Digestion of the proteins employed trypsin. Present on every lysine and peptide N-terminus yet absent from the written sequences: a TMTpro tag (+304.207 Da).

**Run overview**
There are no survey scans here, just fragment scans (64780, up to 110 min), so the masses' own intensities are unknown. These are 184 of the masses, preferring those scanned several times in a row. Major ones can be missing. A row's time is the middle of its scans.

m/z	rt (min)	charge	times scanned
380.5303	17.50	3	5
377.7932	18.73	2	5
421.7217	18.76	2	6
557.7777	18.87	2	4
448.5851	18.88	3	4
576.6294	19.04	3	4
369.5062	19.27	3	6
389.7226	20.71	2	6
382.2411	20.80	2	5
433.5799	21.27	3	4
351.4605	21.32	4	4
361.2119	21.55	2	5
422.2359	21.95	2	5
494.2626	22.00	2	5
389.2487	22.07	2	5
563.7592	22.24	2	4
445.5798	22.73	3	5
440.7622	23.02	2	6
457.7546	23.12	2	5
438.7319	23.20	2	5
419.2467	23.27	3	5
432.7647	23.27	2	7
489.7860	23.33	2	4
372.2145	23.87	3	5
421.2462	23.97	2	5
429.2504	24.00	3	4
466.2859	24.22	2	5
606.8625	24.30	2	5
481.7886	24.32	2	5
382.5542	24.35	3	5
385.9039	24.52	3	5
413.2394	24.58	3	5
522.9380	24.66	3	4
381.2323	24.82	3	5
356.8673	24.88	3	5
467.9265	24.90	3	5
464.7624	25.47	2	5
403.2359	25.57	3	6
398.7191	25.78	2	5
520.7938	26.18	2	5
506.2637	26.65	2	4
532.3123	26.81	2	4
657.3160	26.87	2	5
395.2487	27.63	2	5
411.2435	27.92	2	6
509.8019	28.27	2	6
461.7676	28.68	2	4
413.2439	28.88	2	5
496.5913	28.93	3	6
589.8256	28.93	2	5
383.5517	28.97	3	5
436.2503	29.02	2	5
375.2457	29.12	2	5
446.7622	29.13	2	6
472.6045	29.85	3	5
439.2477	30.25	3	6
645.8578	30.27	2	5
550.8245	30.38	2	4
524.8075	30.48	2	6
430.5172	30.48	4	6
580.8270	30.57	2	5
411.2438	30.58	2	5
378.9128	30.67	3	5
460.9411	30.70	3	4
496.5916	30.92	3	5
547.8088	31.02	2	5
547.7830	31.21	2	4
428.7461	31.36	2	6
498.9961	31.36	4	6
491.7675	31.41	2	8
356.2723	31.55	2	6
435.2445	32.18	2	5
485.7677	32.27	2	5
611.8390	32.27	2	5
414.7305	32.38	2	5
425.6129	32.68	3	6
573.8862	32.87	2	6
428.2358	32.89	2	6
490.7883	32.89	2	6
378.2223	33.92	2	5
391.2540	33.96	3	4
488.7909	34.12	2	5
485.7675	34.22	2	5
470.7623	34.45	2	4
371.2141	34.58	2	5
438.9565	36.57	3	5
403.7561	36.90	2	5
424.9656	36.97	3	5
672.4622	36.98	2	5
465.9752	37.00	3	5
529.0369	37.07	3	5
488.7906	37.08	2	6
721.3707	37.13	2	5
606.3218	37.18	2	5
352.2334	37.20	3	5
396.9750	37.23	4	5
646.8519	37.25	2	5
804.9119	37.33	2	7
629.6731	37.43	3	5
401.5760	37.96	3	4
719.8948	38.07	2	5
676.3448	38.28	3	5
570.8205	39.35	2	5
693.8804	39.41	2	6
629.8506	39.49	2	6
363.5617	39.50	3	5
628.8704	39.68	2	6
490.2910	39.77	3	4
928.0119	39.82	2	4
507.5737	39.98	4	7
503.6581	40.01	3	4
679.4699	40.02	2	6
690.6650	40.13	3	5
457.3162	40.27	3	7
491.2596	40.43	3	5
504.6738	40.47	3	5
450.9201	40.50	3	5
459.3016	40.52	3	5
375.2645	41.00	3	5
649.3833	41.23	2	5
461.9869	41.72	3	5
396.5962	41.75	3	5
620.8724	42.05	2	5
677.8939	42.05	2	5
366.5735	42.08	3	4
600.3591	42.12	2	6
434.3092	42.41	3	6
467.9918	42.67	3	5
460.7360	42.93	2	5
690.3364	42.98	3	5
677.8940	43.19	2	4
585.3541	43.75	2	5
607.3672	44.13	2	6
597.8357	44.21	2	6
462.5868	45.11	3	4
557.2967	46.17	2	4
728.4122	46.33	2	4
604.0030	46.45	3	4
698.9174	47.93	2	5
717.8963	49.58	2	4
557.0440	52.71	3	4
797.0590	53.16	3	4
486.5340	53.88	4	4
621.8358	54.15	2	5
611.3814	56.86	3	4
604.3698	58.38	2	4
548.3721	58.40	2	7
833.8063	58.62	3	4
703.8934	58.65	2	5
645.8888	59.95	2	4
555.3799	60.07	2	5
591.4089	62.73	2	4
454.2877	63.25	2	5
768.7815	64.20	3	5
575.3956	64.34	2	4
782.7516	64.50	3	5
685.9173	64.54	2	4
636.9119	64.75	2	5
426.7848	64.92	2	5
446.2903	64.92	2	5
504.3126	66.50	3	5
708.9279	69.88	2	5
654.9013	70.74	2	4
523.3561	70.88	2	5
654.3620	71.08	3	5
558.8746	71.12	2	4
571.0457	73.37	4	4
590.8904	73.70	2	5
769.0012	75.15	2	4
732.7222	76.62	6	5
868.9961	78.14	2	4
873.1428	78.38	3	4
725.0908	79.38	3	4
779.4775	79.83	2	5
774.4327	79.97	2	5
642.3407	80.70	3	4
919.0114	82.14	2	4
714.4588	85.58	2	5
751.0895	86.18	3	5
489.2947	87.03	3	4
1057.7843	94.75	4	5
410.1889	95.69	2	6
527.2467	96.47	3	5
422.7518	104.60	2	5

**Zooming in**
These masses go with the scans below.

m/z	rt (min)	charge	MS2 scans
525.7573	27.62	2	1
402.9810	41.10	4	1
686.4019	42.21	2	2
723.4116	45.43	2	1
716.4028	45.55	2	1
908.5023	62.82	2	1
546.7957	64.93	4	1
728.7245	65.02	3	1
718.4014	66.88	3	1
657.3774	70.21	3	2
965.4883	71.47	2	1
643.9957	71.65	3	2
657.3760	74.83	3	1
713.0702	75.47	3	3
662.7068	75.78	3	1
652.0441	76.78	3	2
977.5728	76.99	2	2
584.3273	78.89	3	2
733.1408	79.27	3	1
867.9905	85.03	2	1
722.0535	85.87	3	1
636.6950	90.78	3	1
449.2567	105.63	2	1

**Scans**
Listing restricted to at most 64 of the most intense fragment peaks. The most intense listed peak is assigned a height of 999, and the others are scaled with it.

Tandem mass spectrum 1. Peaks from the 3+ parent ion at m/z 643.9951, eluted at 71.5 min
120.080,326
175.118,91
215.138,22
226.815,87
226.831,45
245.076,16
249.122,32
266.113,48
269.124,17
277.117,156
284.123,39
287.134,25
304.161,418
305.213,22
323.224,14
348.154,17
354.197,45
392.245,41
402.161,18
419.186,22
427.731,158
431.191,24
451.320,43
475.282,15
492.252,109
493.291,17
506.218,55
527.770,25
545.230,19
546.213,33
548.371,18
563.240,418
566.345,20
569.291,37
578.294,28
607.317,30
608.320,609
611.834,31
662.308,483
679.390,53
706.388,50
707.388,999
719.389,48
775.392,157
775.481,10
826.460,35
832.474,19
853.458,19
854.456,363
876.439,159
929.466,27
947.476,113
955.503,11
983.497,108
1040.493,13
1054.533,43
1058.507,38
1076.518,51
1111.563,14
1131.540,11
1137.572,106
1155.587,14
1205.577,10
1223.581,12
Candidate sequences:
#1 STDVFEATLVGSDER: firm
Annotated peaks: 120.08: immonium F, 175.12: y1, 215.14: TL internal, 245.08: DE internal, 249.12: FE-CO internal, 277.12: FE internal, 287.13: y2-NH3, 304.16: y2, 305.21: intact tag, 348.15: FEA internal, 392.25: b1, 402.16: y3-NH3, 419.19: y3, 475.28: b2-H2O, 493.29: b2, 506.22: y4, 545.23: y5-H2O, 546.21: y5-NH3, 563.24: y5, 608.32: b3, 662.31: y6, 679.39: a4, 707.39: b4, 775.39: y7, 826.46: a5, 854.46: b5, 876.44: y8, 929.47: y9-H2O, 947.48: y9, 955.50: a6, 983.50: b6, 1054.53: b7, 1058.51: y10-H2O, 1076.52: y10, 1137.57: b8-H2O, 1155.59: b8, 1205.58: y11-H2O, 1223.58: y11

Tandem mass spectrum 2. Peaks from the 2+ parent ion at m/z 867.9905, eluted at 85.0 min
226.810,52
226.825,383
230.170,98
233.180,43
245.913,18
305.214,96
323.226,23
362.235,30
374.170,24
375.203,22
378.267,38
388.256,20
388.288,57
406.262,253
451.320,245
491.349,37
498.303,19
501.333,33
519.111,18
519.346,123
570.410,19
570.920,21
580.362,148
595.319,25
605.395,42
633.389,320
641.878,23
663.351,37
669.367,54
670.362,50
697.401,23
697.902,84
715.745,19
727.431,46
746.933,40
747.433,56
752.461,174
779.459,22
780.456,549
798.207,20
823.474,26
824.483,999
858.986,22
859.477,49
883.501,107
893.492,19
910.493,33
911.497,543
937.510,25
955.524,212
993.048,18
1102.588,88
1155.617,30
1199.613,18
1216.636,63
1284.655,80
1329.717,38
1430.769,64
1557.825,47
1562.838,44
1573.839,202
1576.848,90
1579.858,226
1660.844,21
Candidate sequences:
#1 TLNFMPFEK: firm
Annotated peaks: 305.21: intact tag, 374.17: PFE internal, 375.20: LNF internal, 378.27: a1, 406.26: b1, 451.32: y1, 491.35: a2, 501.33: b2-H2O, 519.35: b2, 580.36: y2, 605.40: a3, 633.39: b3, 727.43: y3, 752.46: a4, 780.46: b4, 824.48: y4, 858.99: prec-H2O 2+, 859.48: prec-NH3 2+, 883.50: a5, 893.49: b5-H2O, 911.50: b5, 937.51: y5-H2O, 955.52: y5, 1102.59: y6, 1155.62: b7, 1199.61: y7-NH3, 1216.64: y7, 1284.66: b8, 1329.72: y8

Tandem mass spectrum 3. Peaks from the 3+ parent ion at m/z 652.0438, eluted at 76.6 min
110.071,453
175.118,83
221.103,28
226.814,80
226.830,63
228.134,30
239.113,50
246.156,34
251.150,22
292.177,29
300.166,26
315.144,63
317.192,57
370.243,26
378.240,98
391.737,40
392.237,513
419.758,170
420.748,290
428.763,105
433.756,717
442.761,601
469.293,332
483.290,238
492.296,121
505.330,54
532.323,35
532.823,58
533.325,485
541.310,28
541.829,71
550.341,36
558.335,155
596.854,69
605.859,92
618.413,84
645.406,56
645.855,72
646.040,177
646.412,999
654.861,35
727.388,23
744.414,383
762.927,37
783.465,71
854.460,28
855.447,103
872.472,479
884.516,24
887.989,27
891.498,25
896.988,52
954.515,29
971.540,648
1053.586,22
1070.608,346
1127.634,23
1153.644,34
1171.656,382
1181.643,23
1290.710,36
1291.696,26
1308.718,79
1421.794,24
Candidate sequences:
#1 EVLHTVVQWQLAAR: firm
Annotated peaks: 110.07: immonium H, 175.12: y1, 221.10: HT-H2O internal, 228.13: VQ internal, 239.11: HT internal, 246.16: y2, 251.15: LH internal, 300.17: y3-NH3, 315.14: QW internal, 317.19: y3, 392.24: b4 2+, 433.76: b5-H2O 2+, 442.76: b5 2+, 483.29: b6-H2O 2+, 492.30: b6 2+, 505.33: a2, 532.82: b7-H2O 2+, 533.33: b2, 541.31: y5-NH3, 541.83: b7 2+, 558.34: y5, 596.85: b8-H2O 2+, 605.86: b8 2+, 618.41: a3, 645.86: y11-H2O 2+, 646.04: prec-H2O 3+, 646.41: b3, 654.86: y11 2+, 727.39: y6-NH3, 744.41: y6, 762.93: b10 2+, 783.47: b4, 855.45: y7-NH3, 872.47: y7, 884.52: b5, 954.52: y8-NH3, 971.54: y8, 1053.59: y9-NH3, 1070.61: y9, 1153.64: y10-H2O, 1171.66: y10, 1290.71: y11-H2O, 1291.70: y11-NH3, 1308.72: y11, 1421.79: y12

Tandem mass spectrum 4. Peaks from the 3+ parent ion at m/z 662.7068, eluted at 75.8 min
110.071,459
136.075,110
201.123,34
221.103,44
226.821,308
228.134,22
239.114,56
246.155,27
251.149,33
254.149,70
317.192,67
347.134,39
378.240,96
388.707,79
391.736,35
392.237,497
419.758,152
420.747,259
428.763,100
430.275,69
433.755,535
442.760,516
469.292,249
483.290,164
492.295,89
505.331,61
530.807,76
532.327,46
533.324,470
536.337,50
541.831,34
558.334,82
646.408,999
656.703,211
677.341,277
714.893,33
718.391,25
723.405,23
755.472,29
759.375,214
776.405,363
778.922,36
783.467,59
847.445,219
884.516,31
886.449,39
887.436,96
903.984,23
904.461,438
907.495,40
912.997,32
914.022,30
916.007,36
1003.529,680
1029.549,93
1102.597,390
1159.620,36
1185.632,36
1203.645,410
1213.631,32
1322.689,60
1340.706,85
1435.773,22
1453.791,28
Against scan 3, this peptide measures about 31.99 Da heavier. Shared peaks include that scan's b4 2+, b5, b5 2+, b6 2+, b7 2+, y2, y3 and y5. Shifted by that mass, divided by the ion's charge: scan 3's b10 2+ to 778.92, y6 to 776.41, y7 to 904.46, y8 to 1003.53, y9 to 1102.60.
Candidate sequences:
#1 EVLHTVVQW[Dioxidation]QLAAR: good
Annotated peaks: 110.07: immonium H, 201.12: TV internal, 221.10: HT-H2O internal, 228.13: VQ internal, 239.11: HT internal, 246.16: y2, 251.15: LH internal, 317.19: y3, 347.13: QW[Dioxidation] internal, 388.71: y6 2+, 392.24: b4 2+, 430.28: y4, 433.76: b5-H2O 2+, 442.76: b5 2+, 483.29: b6-H2O 2+, 492.30: b6 2+, 505.33: a2, 533.32: b2, 541.83: b7 2+, 558.33: y5, 646.41: b3, 656.70: prec-H2O 3+, 714.89: b9 2+, 718.39: y12-H2O 2+, 755.47: a4, 759.38: y6-NH3, 776.41: y6, 778.92: b10 2+, 783.47: b4, 884.52: b5, 887.44: y7-NH3, 904.46: y7, 1003.53: y8, 1102.60: y9, 1185.63: y10-H2O, 1203.65: y10, 1322.69: y11-H2O, 1340.71: y11, 1435.77: y12-H2O, 1453.79: y12

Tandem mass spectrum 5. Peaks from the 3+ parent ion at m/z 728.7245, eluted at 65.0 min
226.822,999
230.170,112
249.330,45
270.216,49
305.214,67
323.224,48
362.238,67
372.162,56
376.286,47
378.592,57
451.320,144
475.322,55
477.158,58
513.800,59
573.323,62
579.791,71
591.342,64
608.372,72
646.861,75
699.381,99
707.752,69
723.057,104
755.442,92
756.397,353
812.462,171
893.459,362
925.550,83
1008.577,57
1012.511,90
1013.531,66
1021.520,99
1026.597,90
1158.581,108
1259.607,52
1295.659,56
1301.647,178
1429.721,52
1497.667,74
Candidate sequences:
#1 GVFFGLTHQHGPNELAR: firm
Annotated peaks: 305.21: intact tag, 362.24: b1, 573.32: b8-H2O 2+, 579.79: y10 2+, 608.37: b3, 699.38: y6, 723.06: prec-NH3 3+, 755.44: b4, 756.40: y7, 812.46: b5, 893.46: y8, 925.55: b6, 1008.58: b7-H2O, 1021.52: y9, 1026.60: b7, 1158.58: y10, 1259.61: y11, 1429.72: y13

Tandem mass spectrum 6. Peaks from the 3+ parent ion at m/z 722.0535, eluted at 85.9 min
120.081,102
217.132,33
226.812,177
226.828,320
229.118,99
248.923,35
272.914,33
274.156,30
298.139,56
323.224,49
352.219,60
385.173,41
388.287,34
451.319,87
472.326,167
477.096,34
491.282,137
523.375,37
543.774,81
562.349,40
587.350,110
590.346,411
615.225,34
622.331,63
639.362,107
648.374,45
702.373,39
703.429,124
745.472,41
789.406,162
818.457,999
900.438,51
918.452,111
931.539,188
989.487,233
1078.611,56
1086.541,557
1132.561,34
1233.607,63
Candidate sequences:
#1 GEVIDIFPAESDDIALR: firm
Annotated peaks: 120.08: immonium F, 229.12: EV internal, 298.14: PAE internal, 385.17: PAES internal, 472.33: y4, 491.28: b2, 543.77: y10 2+, 562.35: a3, 587.35: y5, 590.35: b3, 615.23: PAESDD internal, 702.37: y6, 703.43: b4, 789.41: y7, 818.46: b5, 900.44: y8-H2O, 918.45: y8, 931.54: b6, 989.49: y9, 1078.61: b7, 1086.54: y10, 1233.61: y11

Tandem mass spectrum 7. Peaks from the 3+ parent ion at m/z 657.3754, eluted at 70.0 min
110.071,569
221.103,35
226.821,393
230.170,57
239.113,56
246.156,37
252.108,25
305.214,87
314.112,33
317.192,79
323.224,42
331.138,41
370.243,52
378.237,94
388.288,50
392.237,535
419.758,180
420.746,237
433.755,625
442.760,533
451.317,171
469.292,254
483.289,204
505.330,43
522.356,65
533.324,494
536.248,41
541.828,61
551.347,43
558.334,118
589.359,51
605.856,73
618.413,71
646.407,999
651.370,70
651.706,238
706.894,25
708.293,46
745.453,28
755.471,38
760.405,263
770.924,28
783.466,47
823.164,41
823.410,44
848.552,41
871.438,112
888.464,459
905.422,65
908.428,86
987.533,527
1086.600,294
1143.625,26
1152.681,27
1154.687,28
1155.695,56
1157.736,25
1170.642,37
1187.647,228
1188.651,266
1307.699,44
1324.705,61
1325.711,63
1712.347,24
Compared with scan 3, the neutral mass is about 15.99 Da heavier. Recurring here: scan 3's b4, b4 2+, b5 2+, b7 2+, b8 2+, y2, y3 and y5. Moved by the same mass, divided by the ion's charge: scan 3's b10 2+ to 770.92, y6 to 760.41, y7 to 888.46, y8 to 987.53, y9 to 1086.60.
Candidate sequences:
#1 EVLHTVVQW[Oxidation]QLAAR: good
Annotated peaks: 110.07: immonium H, 221.10: HT-H2O internal, 239.11: HT internal, 246.16: y2, 305.21: intact tag, 317.19: y3, 331.14: QW[Oxidation] internal, 392.24: b4 2+, 433.76: b5-H2O 2+, 442.76: b5 2+, 483.29: b6-H2O 2+, 505.33: a2, 533.32: b2, 541.83: b7 2+, 558.33: y5, 605.86: b8 2+, 618.41: a3, 646.41: b3, 651.37: prec-H2O 3+, 706.89: b9 2+, 755.47: a4, 760.41: y6, 770.92: b10 2+, 783.47: b4, 871.44: y7-NH3, 888.46: y7, 987.53: y8, 1086.60: y9, 1187.65: y10, 1188.65: y10 M+1, 1324.71: y11, 1325.71: y11 M+1

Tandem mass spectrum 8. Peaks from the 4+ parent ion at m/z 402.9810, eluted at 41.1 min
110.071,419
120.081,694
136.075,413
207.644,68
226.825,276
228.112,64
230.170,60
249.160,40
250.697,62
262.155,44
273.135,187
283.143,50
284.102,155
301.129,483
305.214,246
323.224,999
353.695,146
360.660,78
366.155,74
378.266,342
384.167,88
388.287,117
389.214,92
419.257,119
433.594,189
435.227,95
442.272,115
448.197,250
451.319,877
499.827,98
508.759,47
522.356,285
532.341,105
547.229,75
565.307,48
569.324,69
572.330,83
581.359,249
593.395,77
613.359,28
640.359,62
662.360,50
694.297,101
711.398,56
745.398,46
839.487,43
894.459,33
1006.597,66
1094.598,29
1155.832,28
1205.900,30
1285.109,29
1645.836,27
Candidate sequences: no peptide assigned

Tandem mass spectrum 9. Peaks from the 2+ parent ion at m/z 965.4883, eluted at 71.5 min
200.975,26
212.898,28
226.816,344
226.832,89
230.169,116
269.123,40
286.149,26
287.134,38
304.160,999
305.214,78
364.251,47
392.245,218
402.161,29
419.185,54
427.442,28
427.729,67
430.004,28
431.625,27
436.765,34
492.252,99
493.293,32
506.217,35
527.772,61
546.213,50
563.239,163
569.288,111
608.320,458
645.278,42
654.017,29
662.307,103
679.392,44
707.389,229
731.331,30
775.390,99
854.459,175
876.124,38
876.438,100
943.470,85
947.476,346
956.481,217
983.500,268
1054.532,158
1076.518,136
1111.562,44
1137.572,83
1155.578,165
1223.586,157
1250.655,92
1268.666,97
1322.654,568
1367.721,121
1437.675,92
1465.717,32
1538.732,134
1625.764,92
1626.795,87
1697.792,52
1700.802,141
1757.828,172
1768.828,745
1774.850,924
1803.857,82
Same neutral mass as scan 1, in a different charge state and at about the same time. Recurring here: scan 1's y4, y5, y6, y7, y8, y9, y10 and y11.
Candidate sequences:
#1 STDVFEATLVGSDER: firm
Annotated peaks: 286.15: y2-H2O, 287.13: y2-NH3, 304.16: y2, 305.21: intact tag, 364.25: a1, 392.25: b1, 402.16: y3-NH3, 419.19: y3, 493.29: b2, 506.22: y4, 546.21: y5-NH3, 563.24: y5, 608.32: b3, 645.28: y6-NH3, 662.31: y6, 679.39: a4, 707.39: b4, 775.39: y7, 854.46: b5, 876.44: y8, 947.48: y9, 956.48: prec-H2O 2+, 983.50: b6, 1054.53: b7, 1076.52: y10, 1137.57: b8-H2O, 1155.58: b8, 1223.59: y11, 1250.66: b9-H2O, 1268.67: b9, 1322.65: y12, 1367.72: b10, 1437.68: y13, 1538.73: y14, 1626.80: b13

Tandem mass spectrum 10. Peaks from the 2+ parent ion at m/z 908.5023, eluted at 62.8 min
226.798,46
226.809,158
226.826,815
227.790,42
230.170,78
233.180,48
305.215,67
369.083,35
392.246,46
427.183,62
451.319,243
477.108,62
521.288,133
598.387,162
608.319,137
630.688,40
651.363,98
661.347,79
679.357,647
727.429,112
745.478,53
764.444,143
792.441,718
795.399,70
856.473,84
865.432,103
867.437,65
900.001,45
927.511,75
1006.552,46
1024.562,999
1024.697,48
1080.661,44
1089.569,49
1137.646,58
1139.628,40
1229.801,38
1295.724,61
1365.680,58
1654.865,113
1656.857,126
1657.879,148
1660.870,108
Candidate sequences:
#1 SESAIPAEQ[Deamidated]FK: firm
Annotated peaks: 305.22: intact tag, 392.25: b1, 427.18: PAEQ[Deamidated] internal, 451.32: y1, 521.29: b2, 598.39: y2, 608.32: b3, 651.36: a4, 661.35: b4-H2O, 679.36: b4, 727.43: y3, 764.44: a5, 792.44: b5, 856.47: y4, 927.51: y5, 1006.55: y6-H2O, 1024.56: y6, 1089.57: b8, 1137.65: y7, 1295.72: y9, 1365.68: b10

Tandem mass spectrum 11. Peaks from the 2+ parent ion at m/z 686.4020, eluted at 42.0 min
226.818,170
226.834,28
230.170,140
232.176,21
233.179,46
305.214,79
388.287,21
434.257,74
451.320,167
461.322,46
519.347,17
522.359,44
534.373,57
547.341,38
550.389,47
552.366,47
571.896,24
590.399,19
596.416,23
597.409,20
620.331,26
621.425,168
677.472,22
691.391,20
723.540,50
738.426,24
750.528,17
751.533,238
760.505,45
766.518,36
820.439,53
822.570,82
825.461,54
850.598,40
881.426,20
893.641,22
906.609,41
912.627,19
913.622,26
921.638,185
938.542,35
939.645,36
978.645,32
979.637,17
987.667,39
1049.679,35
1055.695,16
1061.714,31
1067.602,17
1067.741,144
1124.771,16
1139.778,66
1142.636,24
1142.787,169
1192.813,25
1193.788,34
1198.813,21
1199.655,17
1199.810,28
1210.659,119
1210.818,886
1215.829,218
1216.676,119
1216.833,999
Candidate sequences:
#1 EISGETK: good
Annotated peaks: 305.21: intact tag, 434.26: b1, 451.32: y1, 519.35: a2, 547.34: b2, 552.37: y2, 691.39: b4, 738.43: y4, 820.44: b5, 825.46: y5, 938.54: y6

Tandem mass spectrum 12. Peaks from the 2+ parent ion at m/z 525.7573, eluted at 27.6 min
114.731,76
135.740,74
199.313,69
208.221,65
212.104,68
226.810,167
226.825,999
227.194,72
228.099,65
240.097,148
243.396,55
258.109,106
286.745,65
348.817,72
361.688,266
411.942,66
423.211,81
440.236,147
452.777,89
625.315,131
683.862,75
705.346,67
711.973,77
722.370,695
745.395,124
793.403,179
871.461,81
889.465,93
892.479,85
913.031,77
Candidate sequences: unidentified

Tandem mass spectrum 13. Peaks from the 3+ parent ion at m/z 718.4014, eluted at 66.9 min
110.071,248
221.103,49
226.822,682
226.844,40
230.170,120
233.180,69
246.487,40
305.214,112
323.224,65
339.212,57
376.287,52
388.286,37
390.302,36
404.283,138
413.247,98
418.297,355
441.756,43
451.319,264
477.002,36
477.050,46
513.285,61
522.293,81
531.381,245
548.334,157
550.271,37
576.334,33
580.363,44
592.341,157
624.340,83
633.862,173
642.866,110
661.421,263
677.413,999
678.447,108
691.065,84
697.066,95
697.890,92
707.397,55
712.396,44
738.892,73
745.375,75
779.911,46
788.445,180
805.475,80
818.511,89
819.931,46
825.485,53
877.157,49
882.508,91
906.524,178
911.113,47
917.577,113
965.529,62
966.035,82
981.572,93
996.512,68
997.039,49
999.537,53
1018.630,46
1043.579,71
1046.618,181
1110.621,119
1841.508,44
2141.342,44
Candidate sequences:
#1 LIFM[Oxidation]GVEHTQPEK: firm
Annotated peaks: 110.07: immonium H, 305.21: intact tag, 339.21: y3 2+, 390.30: a1, 418.30: b1, 451.32: y1, 513.29: y6-H2O 2+, 522.29: y6 2+, 531.38: b2, 580.36: y2, 624.34: b8 2+, 677.41: y3, 678.45: b3, 697.07: prec-CH4SO 3+, 712.40: prec-H2O 3+, 738.89: b10 2+, 788.45: y4-NH3, 805.48: y4, 818.51: b5-CH4SO, 825.49: b4, 882.51: b5, 906.52: y5, 917.58: b6-CH4SO, 981.57: b6, 1043.58: y6, 1046.62: b7-CH4SO, 1110.62: b7

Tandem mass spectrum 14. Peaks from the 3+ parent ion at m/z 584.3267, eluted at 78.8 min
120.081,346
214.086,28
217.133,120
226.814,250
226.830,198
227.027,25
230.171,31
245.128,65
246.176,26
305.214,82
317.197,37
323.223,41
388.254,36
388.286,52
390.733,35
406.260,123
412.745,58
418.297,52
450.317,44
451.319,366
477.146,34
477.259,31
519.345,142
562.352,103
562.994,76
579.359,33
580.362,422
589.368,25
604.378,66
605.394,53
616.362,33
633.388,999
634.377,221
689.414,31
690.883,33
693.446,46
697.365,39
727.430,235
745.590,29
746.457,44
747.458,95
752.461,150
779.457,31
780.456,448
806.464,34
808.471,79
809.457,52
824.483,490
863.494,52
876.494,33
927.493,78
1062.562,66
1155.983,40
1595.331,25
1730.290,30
Compared with scan 2, this peptide measures about 15.99 Da heavier. The peaks in common include that scan's b1, b2, b3, b4, y1, y2, y3 and y4. Shifted by that mass: that scan's b5 to 927.49.
Candidate sequences:
#1 TLNFM[Oxidation]PFEK: firm
Annotated peaks: 120.08: immonium F, 217.13: PF-CO internal, 245.13: PF internal, 305.21: intact tag, 406.26: b1, 412.75: y4 2+, 451.32: y1, 477.26: y5-H2O 2+, 519.35: b2, 562.35: y2-H2O, 562.99: prec-CH4SO 3+, 580.36: y2, 605.39: a3, 616.36: b3-NH3, 633.39: b3, 727.43: y3, 752.46: a4, 780.46: b4, 824.48: y4, 863.49: b5-CH4SO, 927.49: b5

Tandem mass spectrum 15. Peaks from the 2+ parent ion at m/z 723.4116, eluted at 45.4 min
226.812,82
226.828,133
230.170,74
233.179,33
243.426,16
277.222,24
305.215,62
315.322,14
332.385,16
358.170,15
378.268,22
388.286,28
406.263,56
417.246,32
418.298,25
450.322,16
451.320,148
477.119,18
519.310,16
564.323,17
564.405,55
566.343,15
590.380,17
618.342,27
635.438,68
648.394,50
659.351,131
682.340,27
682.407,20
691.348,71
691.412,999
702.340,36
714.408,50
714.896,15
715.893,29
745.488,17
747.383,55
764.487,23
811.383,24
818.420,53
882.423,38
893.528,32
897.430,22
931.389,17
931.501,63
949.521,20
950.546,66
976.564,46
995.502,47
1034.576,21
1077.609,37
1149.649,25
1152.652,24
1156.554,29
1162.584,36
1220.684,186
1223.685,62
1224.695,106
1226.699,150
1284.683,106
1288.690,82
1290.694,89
Candidate sequences:
#1 TM[Oxidation]EEALK: firm
Annotated peaks: 305.22: intact tag, 378.27: a1, 406.26: b1, 451.32: y1, 564.41: y2, 618.34: b3-CH4SO, 635.44: y3, 682.34: b3, 691.41: prec-CH4SO 2+, 714.41: prec-H2O 2+, 714.90: prec-NH3 2+, 747.38: b4-CH4SO, 764.49: y4, 811.38: b4, 818.42: b5-CH4SO, 882.42: b5, 893.53: y5, 931.50: b6-CH4SO, 976.56: y6-CH4SO, 995.50: b6

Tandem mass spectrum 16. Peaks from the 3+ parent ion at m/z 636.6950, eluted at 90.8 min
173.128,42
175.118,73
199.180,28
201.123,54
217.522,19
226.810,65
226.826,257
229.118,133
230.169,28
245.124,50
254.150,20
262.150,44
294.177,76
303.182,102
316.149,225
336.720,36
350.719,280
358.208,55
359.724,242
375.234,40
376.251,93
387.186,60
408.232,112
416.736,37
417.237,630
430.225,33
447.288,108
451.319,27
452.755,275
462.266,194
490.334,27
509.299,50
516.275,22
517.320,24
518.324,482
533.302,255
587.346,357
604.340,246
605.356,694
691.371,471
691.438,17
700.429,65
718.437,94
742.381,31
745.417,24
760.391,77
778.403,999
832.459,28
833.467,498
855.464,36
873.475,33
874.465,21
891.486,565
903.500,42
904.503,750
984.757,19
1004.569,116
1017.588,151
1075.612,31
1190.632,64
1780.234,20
Candidate sequences:
#1 AAASIDALLSSAASLSR: firm
Annotated peaks: 173.13: SI-CO internal, 175.12: y1, 201.12: SI internal, 229.12: ID internal, 245.12: y2-NH3, 262.15: y2, 316.15: SID internal, 358.21: y3-NH3, 375.23: y3, 376.25: b1, 387.19: ASID internal, 447.29: b2, 462.27: y4, 490.33: a3, 516.28: y5-NH3, 518.32: b3, 533.30: y5, 587.35: b4-H2O, 604.34: y6, 605.36: b4, 691.37: y7, 700.43: b5-H2O, 718.44: b5, 760.39: y8-H2O, 778.40: y8, 833.47: b6, 873.48: y9-H2O, 874.47: y9-NH3, 891.49: y9, 904.50: b7, 1004.57: y10, 1017.59: b8, 1075.61: y11, 1190.63: y12

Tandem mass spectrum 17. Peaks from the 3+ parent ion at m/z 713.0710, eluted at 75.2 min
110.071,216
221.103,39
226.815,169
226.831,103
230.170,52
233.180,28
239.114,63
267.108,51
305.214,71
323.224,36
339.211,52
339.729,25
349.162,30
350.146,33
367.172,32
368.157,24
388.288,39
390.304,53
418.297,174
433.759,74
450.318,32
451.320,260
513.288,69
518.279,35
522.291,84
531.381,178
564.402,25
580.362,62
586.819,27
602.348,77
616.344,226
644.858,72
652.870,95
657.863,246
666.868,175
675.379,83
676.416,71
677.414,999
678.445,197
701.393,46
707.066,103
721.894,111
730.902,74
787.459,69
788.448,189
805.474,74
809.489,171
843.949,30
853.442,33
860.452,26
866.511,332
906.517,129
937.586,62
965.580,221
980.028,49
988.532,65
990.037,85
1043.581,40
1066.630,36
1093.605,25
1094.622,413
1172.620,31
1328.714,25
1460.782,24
Compared with scan 13, this peptide measures about 15.99 Da lighter. The peaks in common include that scan's y1, y2, y3, y3 2+, y4, y5, y6 and y6 2+. Shifted by that mass, divided by the ion's charge: scan 13's b4 to 809.49, b5 to 866.51, b6 to 965.58, b7 to 1094.62, b8 2+ to 616.34.
Candidate sequences:
#1 LIFMGVEHTQPEK: firm
Annotated peaks: 110.07: immonium H, 221.10: HT-H2O internal, 239.11: HT internal, 267.11: EH internal, 305.21: intact tag, 339.21: y3 2+, 349.16: HTQ-H2O internal, 350.15: EHT-H2O internal, 367.17: HTQ internal, 368.16: EHT internal, 390.30: a1, 418.30: b1, 451.32: y1, 513.29: y6-H2O 2+, 522.29: y6 2+, 531.38: b2, 580.36: y2, 586.82: y7 2+, 616.34: b8 2+, 657.86: b9-H2O 2+, 666.87: b9 2+, 677.41: y3, 678.45: b3, 707.07: prec-H2O 3+, 721.89: b10-H2O 2+, 730.90: b10 2+, 787.46: y4-H2O, 788.45: y4-NH3, 805.47: y4, 809.49: b4, 843.95: b12 2+, 860.45: y12 2+, 866.51: b5, 906.52: y5, 937.59: a6, 965.58: b6, 1043.58: y6, 1066.63: a7, 1094.62: b7, 1172.62: y7, 1328.71: y9, 1460.78: b10

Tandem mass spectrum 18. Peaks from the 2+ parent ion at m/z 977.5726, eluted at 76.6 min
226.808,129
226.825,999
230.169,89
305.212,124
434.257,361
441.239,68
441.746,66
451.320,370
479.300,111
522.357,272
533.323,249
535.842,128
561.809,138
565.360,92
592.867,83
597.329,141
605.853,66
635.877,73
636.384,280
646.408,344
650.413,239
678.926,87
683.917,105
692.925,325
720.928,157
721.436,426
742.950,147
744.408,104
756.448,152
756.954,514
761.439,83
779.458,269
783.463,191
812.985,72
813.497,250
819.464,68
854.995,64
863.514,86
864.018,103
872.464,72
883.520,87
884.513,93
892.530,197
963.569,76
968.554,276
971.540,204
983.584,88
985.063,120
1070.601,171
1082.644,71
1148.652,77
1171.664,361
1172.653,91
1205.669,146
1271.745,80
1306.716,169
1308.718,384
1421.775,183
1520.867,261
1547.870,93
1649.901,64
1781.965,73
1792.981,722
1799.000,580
The same neutral mass as scan 3, at another charge and at about the same time. Shared peaks include that scan's b8 2+, y6, y7, y8, y9, y10, y11 and y12.
Candidate sequences:
#1 EVLHTVVQWQLAAR: good
Annotated peaks: 305.21: intact tag, 434.26: b1, 533.32: b2, 605.85: b8 2+, 646.41: b3, 744.41: y6, 783.46: b4, 819.46: b11 2+, 855.00: b12 2+, 872.46: y7, 884.51: b5, 968.55: prec-H2O 2+, 971.54: y8, 983.58: b6, 1070.60: y9, 1082.64: b7, 1171.66: y10, 1308.72: y11, 1421.78: y12, 1520.87: y13

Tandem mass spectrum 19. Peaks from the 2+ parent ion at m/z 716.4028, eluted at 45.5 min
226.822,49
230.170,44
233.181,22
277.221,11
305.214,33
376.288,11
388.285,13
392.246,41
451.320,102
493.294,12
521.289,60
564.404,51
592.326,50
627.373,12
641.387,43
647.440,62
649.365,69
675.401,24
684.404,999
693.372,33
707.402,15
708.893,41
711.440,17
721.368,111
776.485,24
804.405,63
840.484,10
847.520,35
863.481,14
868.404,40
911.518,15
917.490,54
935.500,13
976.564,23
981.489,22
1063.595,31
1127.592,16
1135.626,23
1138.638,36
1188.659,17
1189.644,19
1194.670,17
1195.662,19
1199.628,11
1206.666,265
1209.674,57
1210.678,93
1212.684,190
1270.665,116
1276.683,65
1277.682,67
Candidate sequences:
#1 SEAEM[Oxidation]LK: firm
Annotated peaks: 305.21: intact tag, 392.25: b1, 451.32: y1, 493.29: a2, 521.29: b2, 564.40: y2, 592.33: b3, 647.44: y3-CH4SO, 684.40: prec-CH4SO 2+, 693.37: a4, 707.40: prec-H2O 2+, 711.44: y3, 721.37: b4, 776.49: y4-CH4SO, 804.41: b5-CH4SO, 840.48: y4, 847.52: y5-CH4SO, 868.40: b5, 911.52: y5, 917.49: b6-CH4SO, 976.56: y6-CH4SO, 981.49: b6

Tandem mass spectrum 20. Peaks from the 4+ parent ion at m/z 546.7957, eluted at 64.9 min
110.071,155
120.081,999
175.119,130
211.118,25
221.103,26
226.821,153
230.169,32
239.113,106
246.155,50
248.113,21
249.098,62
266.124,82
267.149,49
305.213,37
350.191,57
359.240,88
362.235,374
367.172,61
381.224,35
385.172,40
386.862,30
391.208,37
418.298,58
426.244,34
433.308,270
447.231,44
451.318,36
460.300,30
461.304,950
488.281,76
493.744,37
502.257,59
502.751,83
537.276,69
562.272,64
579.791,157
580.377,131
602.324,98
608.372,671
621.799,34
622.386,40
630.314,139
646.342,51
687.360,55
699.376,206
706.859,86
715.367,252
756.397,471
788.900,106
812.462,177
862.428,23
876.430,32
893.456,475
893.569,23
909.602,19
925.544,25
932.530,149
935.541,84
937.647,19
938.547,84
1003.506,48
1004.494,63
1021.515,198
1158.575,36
The same neutral mass as scan 5, in a different charge state and at about the same time. Recurring here: that scan's b5, b6, y6, y7, y8, y9, y10 and y10 2+.
Candidate sequences:
#1 GVFFGLTHQHGPNELAR: firm
Annotated peaks: 110.07: immonium H, 120.08: immonium F, 175.12: y1, 211.12: TH-CO internal, 221.10: TH-H2O internal, 239.11: TH internal, 246.16: y2, 266.12: HQ internal, 305.21: intact tag, 350.19: y6 2+, 359.24: y3, 362.24: b1, 367.17: THQ internal, 386.86: y10 3+, 433.31: a2, 447.23: y8 2+, 461.30: b2, 488.28: y4, 502.26: y9-H2O 2+, 502.75: y9-NH3 2+, 579.79: y10 2+, 580.38: a3, 602.32: y5, 608.37: b3, 621.80: y11-NH3 2+, 630.31: y11 2+, 699.38: y6, 706.86: y13-NH3 2+, 715.37: y13 2+, 756.40: y7, 788.90: y14 2+, 812.46: b5, 862.43: y15 2+, 876.43: y8-NH3, 893.46: y8, 925.54: b6, 1003.51: y9-H2O, 1004.49: y9-NH3, 1021.52: y9, 1158.58: y10

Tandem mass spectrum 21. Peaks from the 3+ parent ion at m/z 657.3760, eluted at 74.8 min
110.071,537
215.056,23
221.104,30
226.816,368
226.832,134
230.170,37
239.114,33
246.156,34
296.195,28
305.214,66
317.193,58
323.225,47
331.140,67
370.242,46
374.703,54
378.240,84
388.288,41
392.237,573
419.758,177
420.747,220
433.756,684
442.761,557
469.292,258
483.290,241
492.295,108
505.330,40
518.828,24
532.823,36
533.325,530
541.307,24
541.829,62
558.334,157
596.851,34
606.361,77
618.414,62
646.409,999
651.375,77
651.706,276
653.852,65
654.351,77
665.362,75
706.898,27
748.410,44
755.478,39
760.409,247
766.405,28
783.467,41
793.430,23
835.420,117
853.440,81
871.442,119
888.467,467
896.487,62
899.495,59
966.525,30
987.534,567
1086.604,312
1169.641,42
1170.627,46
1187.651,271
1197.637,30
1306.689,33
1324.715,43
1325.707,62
The same precursor as scan 7, but 5 min later. Shared peaks include scan 7's y3, y5, y6, y7, y8, y9, y10 and y11.
Candidate sequences:
#1 EVLHTVVQW[Oxidation]QLAAR: fair
Annotated peaks: 110.07: immonium H, 221.10: HT-H2O internal, 239.11: HT internal, 246.16: y2, 305.21: intact tag, 317.19: y3, 331.14: QW[Oxidation] internal, 392.24: b4 2+, 433.76: b5-H2O 2+, 442.76: b5 2+, 483.29: b6-H2O 2+, 492.30: b6 2+, 505.33: a2, 532.82: b7-H2O 2+, 533.33: b2, 541.31: y5-NH3, 541.83: b7 2+, 558.33: y5, 596.85: b8-H2O 2+, 618.41: a3, 646.41: b3, 651.38: prec-H2O 3+, 651.71: prec-NH3 3+, 653.85: y11-H2O 2+, 654.35: y11-NH3 2+, 706.90: b9 2+, 755.48: a4, 760.41: y6, 783.47: b4, 871.44: y7-NH3, 888.47: y7, 987.53: y8, 1086.60: y9, 1169.64: y10-H2O, 1170.63: y10-NH3, 1187.65: y10, 1306.69: y11-H2O, 1324.72: y11, 1325.71: y11 M+1

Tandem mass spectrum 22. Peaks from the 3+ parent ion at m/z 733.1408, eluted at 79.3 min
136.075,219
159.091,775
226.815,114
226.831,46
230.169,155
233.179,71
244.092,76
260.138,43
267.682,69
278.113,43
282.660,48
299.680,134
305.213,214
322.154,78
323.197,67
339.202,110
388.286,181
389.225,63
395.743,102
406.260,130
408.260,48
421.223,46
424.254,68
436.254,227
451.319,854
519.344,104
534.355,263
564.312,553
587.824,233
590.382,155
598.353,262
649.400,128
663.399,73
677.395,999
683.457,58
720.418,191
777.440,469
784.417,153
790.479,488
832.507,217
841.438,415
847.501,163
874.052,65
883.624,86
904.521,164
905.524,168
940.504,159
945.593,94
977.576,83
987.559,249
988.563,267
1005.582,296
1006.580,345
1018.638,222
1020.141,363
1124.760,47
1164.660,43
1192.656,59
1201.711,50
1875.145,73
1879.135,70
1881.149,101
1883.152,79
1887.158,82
Candidate sequences:
#1 TIALELQQLKK: firm
Annotated peaks: 305.21: intact tag, 406.26: b1, 451.32: y1, 519.34: b2, 590.38: b3, 683.46: y6 2+, 832.51: b5, 874.05: b10 2+, 883.62: y2, 945.59: b6, 1124.76: y4, 1201.71: b8
Probable second peptide in the scan: MQLIGGTWYGGEM[Oxidation]K (3+, m/z 732.39): 564.31: b2, 598.35: y2, 677.40: b3, 784.42: y4, 790.48: b4, 841.44: y5, 847.50: b5, 904.52: b6

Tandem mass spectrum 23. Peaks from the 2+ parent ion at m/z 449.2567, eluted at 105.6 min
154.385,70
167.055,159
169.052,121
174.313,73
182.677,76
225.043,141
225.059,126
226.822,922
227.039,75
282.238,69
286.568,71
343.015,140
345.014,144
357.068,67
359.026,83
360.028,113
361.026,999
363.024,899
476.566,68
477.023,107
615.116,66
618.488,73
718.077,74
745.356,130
Candidate sequences: no confident match

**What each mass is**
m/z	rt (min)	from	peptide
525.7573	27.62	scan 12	no label
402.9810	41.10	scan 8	no label
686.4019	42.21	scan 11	EISGETK
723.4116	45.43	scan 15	TM[Oxidation]EEALK
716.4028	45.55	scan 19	SEAEM[Oxidation]LK
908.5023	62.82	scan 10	SESAIPAEQ[Deamidated]FK
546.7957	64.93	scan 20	GVFFGLTHQHGPNELAR
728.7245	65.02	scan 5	GVFFGLTHQHGPNELAR
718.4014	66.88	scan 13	LIFM[Oxidation]GVEHTQPEK
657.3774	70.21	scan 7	EVLHTVVQW[Oxidation]QLAAR
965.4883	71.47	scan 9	STDVFEATLVGSDER
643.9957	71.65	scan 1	STDVFEATLVGSDER
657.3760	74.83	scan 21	EVLHTVVQW[Oxidation]QLAAR (uncertain)
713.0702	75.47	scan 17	LIFMGVEHTQPEK
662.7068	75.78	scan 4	EVLHTVVQW[Dioxidation]QLAAR
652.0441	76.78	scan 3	EVLHTVVQWQLAAR
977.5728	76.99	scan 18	EVLHTVVQWQLAAR
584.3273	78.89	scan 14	TLNFM[Oxidation]PFEK
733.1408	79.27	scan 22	TIALELQQLKK
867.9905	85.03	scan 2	TLNFMPFEK
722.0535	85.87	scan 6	GEVIDIFPAESDDIALR
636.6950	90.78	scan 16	AAASIDALLSSAASLSR
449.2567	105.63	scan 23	no label